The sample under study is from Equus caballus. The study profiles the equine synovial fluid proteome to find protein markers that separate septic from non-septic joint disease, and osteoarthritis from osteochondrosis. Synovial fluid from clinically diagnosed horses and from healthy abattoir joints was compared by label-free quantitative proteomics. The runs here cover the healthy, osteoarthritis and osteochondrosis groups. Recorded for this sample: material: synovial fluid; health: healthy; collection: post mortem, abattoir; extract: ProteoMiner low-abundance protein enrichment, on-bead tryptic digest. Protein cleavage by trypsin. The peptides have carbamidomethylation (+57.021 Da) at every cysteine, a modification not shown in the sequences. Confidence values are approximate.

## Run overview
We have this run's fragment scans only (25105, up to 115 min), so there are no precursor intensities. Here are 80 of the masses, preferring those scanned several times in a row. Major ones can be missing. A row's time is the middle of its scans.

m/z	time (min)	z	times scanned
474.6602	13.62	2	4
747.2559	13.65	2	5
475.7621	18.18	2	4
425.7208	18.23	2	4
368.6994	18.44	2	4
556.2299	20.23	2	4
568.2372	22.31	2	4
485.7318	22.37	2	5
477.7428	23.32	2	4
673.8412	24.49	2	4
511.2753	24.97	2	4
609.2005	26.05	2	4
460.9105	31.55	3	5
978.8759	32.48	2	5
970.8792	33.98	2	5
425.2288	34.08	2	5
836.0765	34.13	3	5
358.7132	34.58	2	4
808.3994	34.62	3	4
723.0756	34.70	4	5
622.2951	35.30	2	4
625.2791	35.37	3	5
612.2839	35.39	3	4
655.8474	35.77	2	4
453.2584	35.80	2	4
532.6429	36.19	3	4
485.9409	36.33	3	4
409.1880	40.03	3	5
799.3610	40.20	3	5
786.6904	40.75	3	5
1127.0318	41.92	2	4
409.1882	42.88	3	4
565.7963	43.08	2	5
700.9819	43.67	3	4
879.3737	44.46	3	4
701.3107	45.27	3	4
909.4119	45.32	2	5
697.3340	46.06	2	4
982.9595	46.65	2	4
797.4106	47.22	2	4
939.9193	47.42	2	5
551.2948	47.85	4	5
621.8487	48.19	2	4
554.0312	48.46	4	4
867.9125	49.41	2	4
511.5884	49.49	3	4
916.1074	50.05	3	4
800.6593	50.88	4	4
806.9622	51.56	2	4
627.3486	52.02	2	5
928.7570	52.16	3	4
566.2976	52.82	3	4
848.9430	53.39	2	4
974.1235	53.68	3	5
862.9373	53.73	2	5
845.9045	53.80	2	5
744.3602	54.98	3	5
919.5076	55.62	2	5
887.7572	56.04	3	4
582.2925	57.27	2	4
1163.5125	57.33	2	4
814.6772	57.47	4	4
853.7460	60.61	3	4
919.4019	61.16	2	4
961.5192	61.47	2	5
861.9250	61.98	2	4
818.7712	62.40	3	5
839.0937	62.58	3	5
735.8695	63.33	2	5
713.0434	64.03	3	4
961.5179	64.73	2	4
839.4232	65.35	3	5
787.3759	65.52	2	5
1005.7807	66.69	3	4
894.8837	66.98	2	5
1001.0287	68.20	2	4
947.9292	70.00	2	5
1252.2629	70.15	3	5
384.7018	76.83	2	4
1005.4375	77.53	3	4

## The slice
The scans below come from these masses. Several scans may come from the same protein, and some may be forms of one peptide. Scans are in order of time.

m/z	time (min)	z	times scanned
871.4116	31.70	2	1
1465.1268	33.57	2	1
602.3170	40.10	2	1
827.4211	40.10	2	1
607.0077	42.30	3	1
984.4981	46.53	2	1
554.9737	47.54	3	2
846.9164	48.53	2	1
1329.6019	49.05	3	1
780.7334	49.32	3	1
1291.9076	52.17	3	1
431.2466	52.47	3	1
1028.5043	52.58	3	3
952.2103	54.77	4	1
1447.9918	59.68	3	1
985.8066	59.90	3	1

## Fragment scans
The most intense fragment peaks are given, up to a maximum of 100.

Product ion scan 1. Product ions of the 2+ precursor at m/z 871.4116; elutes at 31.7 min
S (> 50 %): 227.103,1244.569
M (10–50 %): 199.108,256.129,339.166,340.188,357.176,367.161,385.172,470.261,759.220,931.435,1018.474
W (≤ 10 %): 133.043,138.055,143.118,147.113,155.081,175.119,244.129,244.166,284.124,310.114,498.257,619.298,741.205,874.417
Candidate sequences: {"TGPEIPESGPSAGVCQR": "almost certain"}
From: Latent-transforming growth factor beta-binding protein 4 (LTBP4, A0A3Q2HSB7)
Explained peaks: {"1244.569": "y12", "227.103": "internal-PE", "385.172": "b4", "199.108": "internal-PE-CO", "470.261": "a5", "340.188": "internal-PEI", "1018.474": "y10", "367.161": "b4-H2O", "931.435": "y9", "357.176": "a4", "256.129": "b3", "175.119": "y1", "284.124": "internal-GPE", "155.081": "internal-GP", "133.043": "imm(C(cam))", "874.417": "y8", "619.298": "y5", "498.257": "b5"}

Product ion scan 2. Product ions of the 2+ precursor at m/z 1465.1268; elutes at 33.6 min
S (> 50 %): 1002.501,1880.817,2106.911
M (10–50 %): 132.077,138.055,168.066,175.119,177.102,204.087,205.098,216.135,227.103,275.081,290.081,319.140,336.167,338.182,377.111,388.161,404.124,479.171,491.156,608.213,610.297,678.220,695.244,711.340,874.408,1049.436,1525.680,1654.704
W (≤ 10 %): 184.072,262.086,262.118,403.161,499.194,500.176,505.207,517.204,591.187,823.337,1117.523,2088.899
Candidate sequences: {"GFNCESKPEPEETCFDKYTGNTYR": "almost certain"}
From: Fibronectin (FN1, Q28377)
Explained peaks: {"2106.911": "y17", "1002.501": "y8", "1880.817": "y15", "275.081": "internal-NC", "175.119": "y1", "319.140": "b3", "711.340": "y6", "874.408": "y7", "290.081": "internal-CE", "377.111": "internal-CES", "479.171": "b4", "1049.436": "b9", "1525.680": "y12", "610.297": "y5", "404.124": "internal-NCE", "216.135": "internal-SK", "205.098": "b2", "227.103": "internal-PE", "678.220": "b6-NH3", "177.102": "a2", "608.213": "b5", "1654.704": "y13", "695.244": "b6", "338.182": "y2", "491.156": "internal-NCES", "262.118": "internal-FN", "591.187": "b5-NH3", "505.207": "internal-CESK", "2088.899": "y17-H2O", "1117.523": "y9", "823.337": "b7", "262.086": "internal-TC"}

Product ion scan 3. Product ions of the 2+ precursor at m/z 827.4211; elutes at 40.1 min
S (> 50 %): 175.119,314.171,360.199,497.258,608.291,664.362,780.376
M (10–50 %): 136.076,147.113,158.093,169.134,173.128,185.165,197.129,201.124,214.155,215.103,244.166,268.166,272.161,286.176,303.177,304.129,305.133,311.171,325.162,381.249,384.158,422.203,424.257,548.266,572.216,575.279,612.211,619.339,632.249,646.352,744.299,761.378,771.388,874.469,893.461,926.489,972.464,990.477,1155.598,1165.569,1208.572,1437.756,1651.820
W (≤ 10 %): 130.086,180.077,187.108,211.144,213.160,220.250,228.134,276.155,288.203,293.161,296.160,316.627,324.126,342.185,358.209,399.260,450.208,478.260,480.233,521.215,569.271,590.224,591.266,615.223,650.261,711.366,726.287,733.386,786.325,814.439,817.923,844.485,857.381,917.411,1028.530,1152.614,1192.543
Candidate sequences: no confident match

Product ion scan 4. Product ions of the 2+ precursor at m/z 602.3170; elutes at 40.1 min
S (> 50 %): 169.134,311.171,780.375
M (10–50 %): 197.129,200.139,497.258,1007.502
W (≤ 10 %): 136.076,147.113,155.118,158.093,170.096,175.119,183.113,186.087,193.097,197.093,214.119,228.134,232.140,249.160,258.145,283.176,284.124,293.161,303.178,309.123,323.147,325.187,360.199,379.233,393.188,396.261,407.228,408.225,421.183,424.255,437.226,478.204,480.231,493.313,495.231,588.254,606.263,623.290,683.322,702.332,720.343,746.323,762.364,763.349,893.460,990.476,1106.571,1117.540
Candidate sequences: {"PVNLPGEHGQR": "almost certain"}
From: Fibronectin (FN1, Q28377)
Explained peaks: {"780.375": "y7", "311.171": "b3", "169.134": "a2", "197.129": "b2", "1007.502": "y9", "497.258": "y4", "200.139": "internal-NL-CO", "893.460": "y8", "763.349": "y7-NH3", "396.261": "a4", "683.322": "y6", "214.119": "internal-VN", "175.119": "y1", "360.199": "y3", "424.255": "b4", "990.476": "y9-NH3", "421.183": "internal-PGEH", "606.263": "internal-PGEHGQ", "1106.571": "y10", "762.364": "y7-H2O", "480.231": "y4-NH3", "478.204": "internal-PGEHG", "284.124": "internal-PGE", "228.134": "internal-NL", "407.228": "b4-NH3", "158.093": "y1-NH3", "186.087": "internal-GQ", "293.161": "b3-H2O", "283.176": "a3", "323.147": "internal-HGQ", "325.187": "internal-NLP", "303.178": "y2"}

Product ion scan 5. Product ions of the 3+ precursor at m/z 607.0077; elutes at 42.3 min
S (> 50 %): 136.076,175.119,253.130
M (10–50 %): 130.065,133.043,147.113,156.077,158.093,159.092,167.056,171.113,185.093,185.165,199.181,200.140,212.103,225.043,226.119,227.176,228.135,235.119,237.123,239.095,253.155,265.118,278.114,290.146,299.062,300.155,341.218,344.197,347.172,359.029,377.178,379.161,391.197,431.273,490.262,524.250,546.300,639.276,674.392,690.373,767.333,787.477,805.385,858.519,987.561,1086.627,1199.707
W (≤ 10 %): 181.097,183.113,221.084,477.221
Candidate sequences: {"GATYNIIVEALKDQKR": "almost certain"}
From: Fibronectin (FN1, Q28377)
Explained peaks: {"136.076": "imm(Y)", "175.119": "y1", "1086.627": "y9", "431.273": "y3", "858.519": "y7", "987.561": "y8", "1199.707": "y10", "546.300": "y4", "674.392": "y5", "212.103": "b3-H2O", "787.477": "y6", "379.161": "internal-TYN", "341.218": "internal-NII", "300.155": "internal-VEA", "391.197": "internal-YNI", "158.093": "y1-NH3"}

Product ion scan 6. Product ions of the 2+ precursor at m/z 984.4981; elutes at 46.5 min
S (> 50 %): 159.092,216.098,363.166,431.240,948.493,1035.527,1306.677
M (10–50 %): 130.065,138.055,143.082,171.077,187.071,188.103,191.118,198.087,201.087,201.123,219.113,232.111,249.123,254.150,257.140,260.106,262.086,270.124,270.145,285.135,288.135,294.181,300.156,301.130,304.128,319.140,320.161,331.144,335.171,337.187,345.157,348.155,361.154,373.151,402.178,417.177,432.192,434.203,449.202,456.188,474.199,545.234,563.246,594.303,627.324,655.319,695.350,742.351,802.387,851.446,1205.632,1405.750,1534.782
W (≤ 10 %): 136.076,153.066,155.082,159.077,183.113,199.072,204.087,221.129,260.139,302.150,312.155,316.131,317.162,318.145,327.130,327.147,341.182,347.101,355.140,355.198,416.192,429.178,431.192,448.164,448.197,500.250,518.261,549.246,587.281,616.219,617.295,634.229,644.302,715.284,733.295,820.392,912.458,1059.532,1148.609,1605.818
Candidate sequences: {"NTFAEVTGLSPGVTYHFK": "almost certain"}
From: Fibronectin (FN1, Q28377)
Explained peaks: {"216.098": "b2", "948.493": "y8", "431.240": "y3", "363.166": "b3", "1306.677": "y12", "1035.527": "y9", "1205.632": "y11", "348.155": "internal-FAE", "345.157": "b3-H2O", "434.203": "b4", "285.135": "internal-HF", "219.113": "internal-FA", "198.087": "b2-H2O", "695.350": "y5", "188.103": "a2", "594.303": "y4", "563.246": "b5", "655.319": "internal-PGVTYH", "201.087": "internal-AE", "294.181": "y2", "402.178": "internal-TYH", "1405.750": "y13", "301.130": "internal-YH", "417.177": "b4-NH3", "545.234": "b5-H2O", "201.123": "internal-VT", "191.118": "internal-FA-CO", "335.171": "a3", "851.446": "y7", "257.140": "internal-HF-CO", "254.150": "internal-PGV", "1534.782": "y14", "449.202": "internal-TFAE", "320.161": "internal-TFA", "249.123": "internal-TF", "300.156": "internal-AEV", "355.198": "internal-GLSP", "518.261": "y9²⁺", "1148.609": "y10", "221.129": "internal-TF-CO", "448.197": "internal-YHF", "416.192": "b4-H2O", "199.072": "b2-NH3", "183.113": "internal-VT-H2O", "302.150": "internal-TFA-H2O", "341.182": "internal-SPGV", "136.076": "imm(Y)", "644.302": "b6-H2O", "549.246": "internal-TYHF", "159.077": "internal-TG", "1605.818": "y15", "155.082": "internal-PG"}

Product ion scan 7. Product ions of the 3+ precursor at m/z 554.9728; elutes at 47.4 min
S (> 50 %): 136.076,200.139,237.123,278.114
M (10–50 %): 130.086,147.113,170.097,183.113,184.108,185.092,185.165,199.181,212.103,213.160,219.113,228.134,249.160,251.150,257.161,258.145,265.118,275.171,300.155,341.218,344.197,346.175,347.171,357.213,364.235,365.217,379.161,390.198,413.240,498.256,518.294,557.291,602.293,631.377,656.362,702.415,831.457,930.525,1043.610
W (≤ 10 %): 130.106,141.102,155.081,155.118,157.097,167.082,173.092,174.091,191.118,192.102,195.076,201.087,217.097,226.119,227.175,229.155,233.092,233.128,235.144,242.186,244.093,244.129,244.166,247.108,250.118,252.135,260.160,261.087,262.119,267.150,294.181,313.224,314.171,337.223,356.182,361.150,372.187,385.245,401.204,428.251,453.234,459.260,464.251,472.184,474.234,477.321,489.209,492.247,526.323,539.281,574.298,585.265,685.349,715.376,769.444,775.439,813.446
Against scan 5, the neutral mass is about 156.10 Da lighter. Moved by the same mass: that scan's y3 to 275.171 (y2 here), y4 to 390.198 (y3 here), y5 to 518.294 (y4 here), y6 to 631.377 (y5 here), y7 to 702.415 (y6 here).
Candidate sequences: {"GATYNIIVEALKDQK": "almost certain"}
From: Fibronectin (FN1, Q28377)
Explained peaks: {"136.076": "imm(Y)", "258.145": "y2-NH3", "930.525": "y8", "831.457": "y7", "702.415": "y6", "1043.610": "y9", "257.161": "y2-H2O", "518.294": "y4", "147.113": "y1", "275.171": "y2", "379.161": "internal-TYN", "390.198": "y3", "300.155": "internal-VEA", "602.293": "b6-H2O", "212.103": "b3-H2O", "413.240": "internal-IVEA", "341.218": "internal-NII", "631.377": "y5", "130.086": "y1-NH3", "357.213": "internal-LKD", "813.446": "y7-H2O", "489.209": "b5-H2O", "361.150": "internal-TYN-H2O", "428.251": "internal-ALKD", "492.247": "internal-TYNI", "715.376": "b7-H2O", "372.187": "y3-H2O", "314.171": "internal-EAL", "313.224": "internal-ALK"}

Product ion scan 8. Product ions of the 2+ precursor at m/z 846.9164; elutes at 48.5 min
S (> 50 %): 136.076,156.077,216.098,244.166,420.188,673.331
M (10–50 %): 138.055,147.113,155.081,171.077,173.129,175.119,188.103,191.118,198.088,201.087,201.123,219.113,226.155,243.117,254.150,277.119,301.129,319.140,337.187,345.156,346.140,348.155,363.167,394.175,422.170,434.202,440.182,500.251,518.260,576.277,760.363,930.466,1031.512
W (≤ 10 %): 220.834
Compared with scan 6, the neutral mass is about 275.16 Da lighter. Recurring here: scan 6's b2, b3 and b4. Moved by the same mass: scan 6's y3 to 156.077 (y1 here), y4 to 319.140 (y2 here), y5 to 420.188 (y3 here), y7 to 576.277 (y5 here), y8 to 673.331 (y6 here).
Candidate sequences: {"NTFAEVTGLSPGVTYH": "almost certain"}
From: Fibronectin (FN1, Q28377)
Explained peaks: {"156.077": "y1", "673.331": "y6", "136.076": "imm(Y)", "216.098": "b2", "420.188": "y3", "319.140": "y2", "198.088": "b2-H2O", "363.167": "b3", "173.129": "internal-VT-CO", "760.363": "y7", "345.156": "b3-H2O", "1031.512": "y10", "201.123": "internal-VT", "188.103": "a2", "254.150": "internal-PGV", "348.155": "internal-FAE", "434.202": "b4", "518.260": "internal-PGVTY", "219.113": "internal-FA", "155.081": "internal-PG", "201.087": "internal-AE", "301.129": "y2-H2O", "930.466": "y9", "191.118": "internal-FA-CO", "576.277": "y5", "346.140": "b3-NH3"}

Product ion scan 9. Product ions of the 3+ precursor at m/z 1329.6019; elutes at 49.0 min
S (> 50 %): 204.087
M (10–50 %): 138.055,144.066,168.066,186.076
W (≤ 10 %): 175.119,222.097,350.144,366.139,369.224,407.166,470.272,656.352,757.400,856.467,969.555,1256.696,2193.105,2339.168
Candidate sequences: {"FINETESTVIVTWTPPR with an N-glycan of about 1997 Da, composition not settled": "highly likely"}
From: Fibronectin (FN1, Q28377)
Explained peaks: {"204.087": "HexNAc oxonium", "138.055": "HexNAc fragment oxonium", "186.076": "HexNAc-H2O oxonium", "168.066": "HexNAc-2H2O oxonium", "144.066": "HexNAc fragment oxonium", "369.224": "y3", "366.139": "HexHexNAc oxonium", "757.400": "y6", "2193.105": "Y1", "470.272": "y4", "969.555": "y8", "856.467": "y7", "1256.696": "y11", "2339.168": "Y1+Fuc", "175.119": "y1", "656.352": "y5"}

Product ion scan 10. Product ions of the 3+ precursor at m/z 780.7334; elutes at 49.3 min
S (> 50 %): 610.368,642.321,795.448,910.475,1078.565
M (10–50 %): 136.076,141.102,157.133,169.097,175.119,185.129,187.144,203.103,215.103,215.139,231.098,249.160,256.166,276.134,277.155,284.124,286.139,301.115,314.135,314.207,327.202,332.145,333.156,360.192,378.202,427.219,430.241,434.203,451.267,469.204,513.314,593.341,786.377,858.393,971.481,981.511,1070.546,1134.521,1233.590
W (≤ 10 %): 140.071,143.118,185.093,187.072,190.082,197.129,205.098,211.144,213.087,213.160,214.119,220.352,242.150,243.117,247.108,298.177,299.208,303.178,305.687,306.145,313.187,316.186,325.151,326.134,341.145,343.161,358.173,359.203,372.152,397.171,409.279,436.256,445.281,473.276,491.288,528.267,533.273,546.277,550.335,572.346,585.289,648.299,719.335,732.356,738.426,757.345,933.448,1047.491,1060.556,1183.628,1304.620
Candidate sequences: {"TETITGFQVDAVPAN[+0.9840]GQPPIQR": "almost certain"}
From: Fibronectin (FN1, Q28377)
Explained peaks: {"610.368": "y5", "1078.565": "y10", "795.448": "y7", "910.475": "y8", "231.098": "b2", "175.119": "y1", "981.511": "y9", "203.103": "a2", "314.135": "b3-H2O", "332.145": "b3", "593.341": "y5-NH3", "513.314": "y4", "469.204": "internal-PAN[+0.9840]GQ", "434.203": "internal-TGFQ", "284.124": "internal-PAN[+0.9840]", "427.219": "b4-H2O", "333.156": "internal-GFQ", "286.139": "internal-VDA", "301.115": "internal-N[+0.9840]GQ", "732.356": "b7-H2O", "343.161": "internal-QVD", "738.426": "y6", "303.178": "y2", "436.256": "internal-QPPI", "585.289": "b6-H2O", "341.145": "internal-PAN[+0.9840]G", "306.145": "internal-TGF", "528.267": "b5-H2O", "213.087": "b2-H2O", "372.152": "internal-AN[+0.9840]GQ", "298.177": "internal-TIT-H2O", "546.277": "b5", "305.687": "y5²⁺", "316.186": "internal-TIT"}

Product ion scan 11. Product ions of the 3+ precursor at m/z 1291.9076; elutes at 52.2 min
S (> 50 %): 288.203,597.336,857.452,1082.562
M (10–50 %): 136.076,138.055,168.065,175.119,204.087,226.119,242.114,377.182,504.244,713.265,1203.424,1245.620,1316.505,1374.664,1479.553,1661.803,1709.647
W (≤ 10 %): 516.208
Candidate sequences: {"HSCQAECSNELYTEPSGYVSSLEYPQPYPPDLR": "highly likely"}
From: Complement C1r subcomponent (C1R, F6Z5L1)
Explained peaks: {"288.203": "y2", "597.336": "y5", "1082.562": "y9", "857.452": "y7", "136.076": "imm(Y)", "226.119": "internal-PQ", "1203.424": "b10", "1316.505": "b11", "1245.620": "y10", "713.265": "b6", "1661.803": "y14", "1709.647": "b14", "175.119": "y1", "504.244": "internal-PSGYV", "1374.664": "y11", "242.114": "internal-PSG", "1479.553": "b12"}

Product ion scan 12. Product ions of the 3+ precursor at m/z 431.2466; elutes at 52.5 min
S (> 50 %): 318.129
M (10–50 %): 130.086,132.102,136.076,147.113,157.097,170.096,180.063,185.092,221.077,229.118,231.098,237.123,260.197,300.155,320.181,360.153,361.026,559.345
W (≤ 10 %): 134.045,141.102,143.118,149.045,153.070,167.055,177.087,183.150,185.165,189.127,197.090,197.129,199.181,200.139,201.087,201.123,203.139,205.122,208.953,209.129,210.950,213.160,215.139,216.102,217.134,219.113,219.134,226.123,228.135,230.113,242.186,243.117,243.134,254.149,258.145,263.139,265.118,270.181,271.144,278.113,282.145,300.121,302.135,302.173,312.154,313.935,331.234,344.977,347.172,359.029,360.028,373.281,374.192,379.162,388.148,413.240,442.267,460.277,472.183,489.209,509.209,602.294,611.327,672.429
Relative to scan 7, this peptide measures about 371.18 Da lighter. Recurring here: that scan's y1. Moved by the same mass: that scan's y5 to 260.197 (y2 here), y6 to 331.234 (y3 here), y7 to 460.277 (y4 here), y8 to 559.345 (y5 here), y9 to 672.429 (y6 here).
Candidate sequences: {"GATYNIIVEALK": "almost certain"}
From: Fibronectin (FN1, Q28377)
Explained peaks: {"136.076": "imm(Y)", "559.345": "y5", "147.113": "y1", "260.197": "y2", "130.086": "y1-NH3", "331.234": "y3", "242.186": "y2-H2O", "460.277": "y4", "672.429": "y6", "489.209": "b5-H2O", "442.267": "y4-H2O", "602.294": "b6-H2O", "230.113": "b3"}

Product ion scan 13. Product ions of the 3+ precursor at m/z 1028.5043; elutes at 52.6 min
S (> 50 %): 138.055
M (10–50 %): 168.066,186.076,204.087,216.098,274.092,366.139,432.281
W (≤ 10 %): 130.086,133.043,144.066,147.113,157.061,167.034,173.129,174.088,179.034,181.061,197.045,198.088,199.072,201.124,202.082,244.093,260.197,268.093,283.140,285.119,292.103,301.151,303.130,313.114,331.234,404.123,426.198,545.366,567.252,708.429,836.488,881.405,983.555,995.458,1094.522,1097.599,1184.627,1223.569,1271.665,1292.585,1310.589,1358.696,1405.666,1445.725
Candidate sequences: {"NSVNELSHNVESISQSSSSNFQYITALK": "almost certain"}
From: Fibrinogen beta chain (FGB, F6PH38)
Explained peaks: {"432.281": "y4", "260.197": "y2", "1292.585": "b12-H2O", "147.113": "y1", "995.458": "b9", "202.082": "b2", "708.429": "y6", "301.151": "b3", "331.234": "y3", "1223.569": "b11", "1094.522": "b10", "1358.696": "y12", "545.366": "y5", "130.086": "y1-NH3", "1445.725": "y13", "1310.589": "b12", "1271.665": "y11", "174.088": "a2", "1184.627": "y10", "283.140": "b3-H2O", "1405.666": "b13-H2O", "303.130": "internal-SQS", "881.405": "b8", "836.488": "y7", "983.555": "y8", "285.119": "internal-SQS-H2O", "1097.599": "y9"}

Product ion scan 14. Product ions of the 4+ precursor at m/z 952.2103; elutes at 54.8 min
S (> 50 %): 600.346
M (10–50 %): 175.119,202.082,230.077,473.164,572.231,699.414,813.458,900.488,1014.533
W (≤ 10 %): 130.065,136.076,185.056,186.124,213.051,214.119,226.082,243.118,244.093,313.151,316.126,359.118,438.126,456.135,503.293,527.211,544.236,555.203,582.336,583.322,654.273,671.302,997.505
Candidate sequences: {"DNENVVGEYSSELEKHQLYIDETVNSNVPTNIR": "highly likely"}
From: Fibrinogen beta chain (FGB, F6PH38)
Explained peaks: {"600.346": "y5", "1014.533": "y9", "230.077": "b2", "572.231": "b5", "202.082": "a2", "900.488": "y8", "175.119": "y1", "473.164": "b4", "699.414": "y6", "813.458": "y7", "136.076": "imm(Y)", "503.293": "y4", "456.135": "b4-NH3", "359.118": "b3", "555.203": "b5-NH3", "244.093": "internal-NE", "186.124": "internal-NV-CO", "213.051": "b2-NH3", "583.322": "y5-NH3", "997.505": "y9-NH3", "582.336": "y5-H2O", "214.119": "internal-NV", "544.236": "a5", "226.082": "internal-NE-H2O", "313.151": "internal-PTN", "316.126": "internal-NSN", "671.302": "b6", "654.273": "b6-NH3"}

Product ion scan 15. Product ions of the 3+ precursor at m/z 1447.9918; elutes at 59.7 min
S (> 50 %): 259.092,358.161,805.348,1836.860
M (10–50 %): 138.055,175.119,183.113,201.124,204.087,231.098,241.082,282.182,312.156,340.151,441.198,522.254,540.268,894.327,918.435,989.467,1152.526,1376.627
Candidate sequences: {"EEVVTVGNSVDQGLGQPTADSCFDPYTVSHYAIGEEWER": "about even"}
From: Fibronectin (FN1, Q28377), if the peptide is right
Explained peaks: {"259.092": "b2", "1836.860": "y15", "358.161": "b3", "805.348": "y6", "540.268": "b5-H2O", "175.119": "y1", "1376.627": "y11", "1152.526": "y9", "989.467": "y8", "340.151": "b3-H2O", "241.082": "b2-H2O", "231.098": "a2", "201.124": "internal-VT", "183.113": "internal-VT-H2O", "918.435": "y7"}

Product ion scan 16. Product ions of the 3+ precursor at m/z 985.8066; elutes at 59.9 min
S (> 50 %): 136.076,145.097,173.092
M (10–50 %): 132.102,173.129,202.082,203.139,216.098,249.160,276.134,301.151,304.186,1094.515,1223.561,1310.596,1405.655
Relative to scan 13, the neutral mass is about 128.09 Da lighter. Shared peaks include scan 13's b2, b3, b10, b11 and b12. Moved by the same mass: scan 13's y2 to 132.102 (y1 here), y3 to 203.139 (y2 here), y4 to 304.186 (y3 here).
Candidate sequences: {"NSVNELSHNVESISQSSSSNFQYITAL": "highly likely"}
From: Fibrinogen beta chain (FGB, F6PH38)
Explained peaks: {"136.076": "imm(Y)", "173.092": "internal-TA", "145.097": "internal-TA-CO", "216.098": "internal-SQ", "202.082": "b2", "203.139": "y2", "1223.561": "b11", "301.151": "b3", "1094.515": "b10", "132.102": "y1", "1310.596": "b12", "1405.655": "b13-H2O", "276.134": "internal-FQ", "304.186": "y3"}

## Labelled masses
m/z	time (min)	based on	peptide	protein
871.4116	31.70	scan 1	TGPEIPESGPSAGVCQR	LTBP4
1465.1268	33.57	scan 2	GFNCESKPEPEETCFDKYTGNTYR	FN1
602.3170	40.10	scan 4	PVNLPGEHGQR	FN1
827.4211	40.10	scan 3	no label	-
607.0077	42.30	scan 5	GATYNIIVEALKDQKR	FN1
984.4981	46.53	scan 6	NTFAEVTGLSPGVTYHFK	FN1
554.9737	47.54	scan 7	GATYNIIVEALKDQK	FN1
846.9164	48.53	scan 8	NTFAEVTGLSPGVTYH	FN1
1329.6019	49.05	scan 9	FINETESTVIVTWTPPR plus an N-glycan near 1997 Da; its composition is open	FN1
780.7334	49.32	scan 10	TETITGFQVDAVPAN[+0.9840]GQPPIQR	FN1
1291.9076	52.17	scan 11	HSCQAECSNELYTEPSGYVSSLEYPQPYPPDLR	C1R
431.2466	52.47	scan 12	GATYNIIVEALK	FN1
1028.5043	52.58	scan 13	NSVNELSHNVESISQSSSSNFQYITALK	FGB
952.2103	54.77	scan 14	DNENVVGEYSSELEKHQLYIDETVNSNVPTNIR	FGB
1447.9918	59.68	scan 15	EEVVTVGNSVDQGLGQPTADSCFDPYTVSHYAIGEEWER (uncertain)	FN1, if the peptide is right
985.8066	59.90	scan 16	NSVNELSHNVESISQSSSSNFQYITAL	FGB

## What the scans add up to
- Scans 2, 4, 5, 6, 7, 8, 9, 10 and 12: 9 peptides of Fibronectin (FN1, Q28377). These scans cover residues 84-107, 943-953, 959-976, 1005-1021, 1929-1950 and 2256-2271 of its 2477 residues. Scan 15 may belong here too.
- Scans 13, 14 and 16: 3 peptides of Fibrinogen beta chain (FGB, F6PH38). These scans cover residues 129-156 and 168-200 of its 495 residues.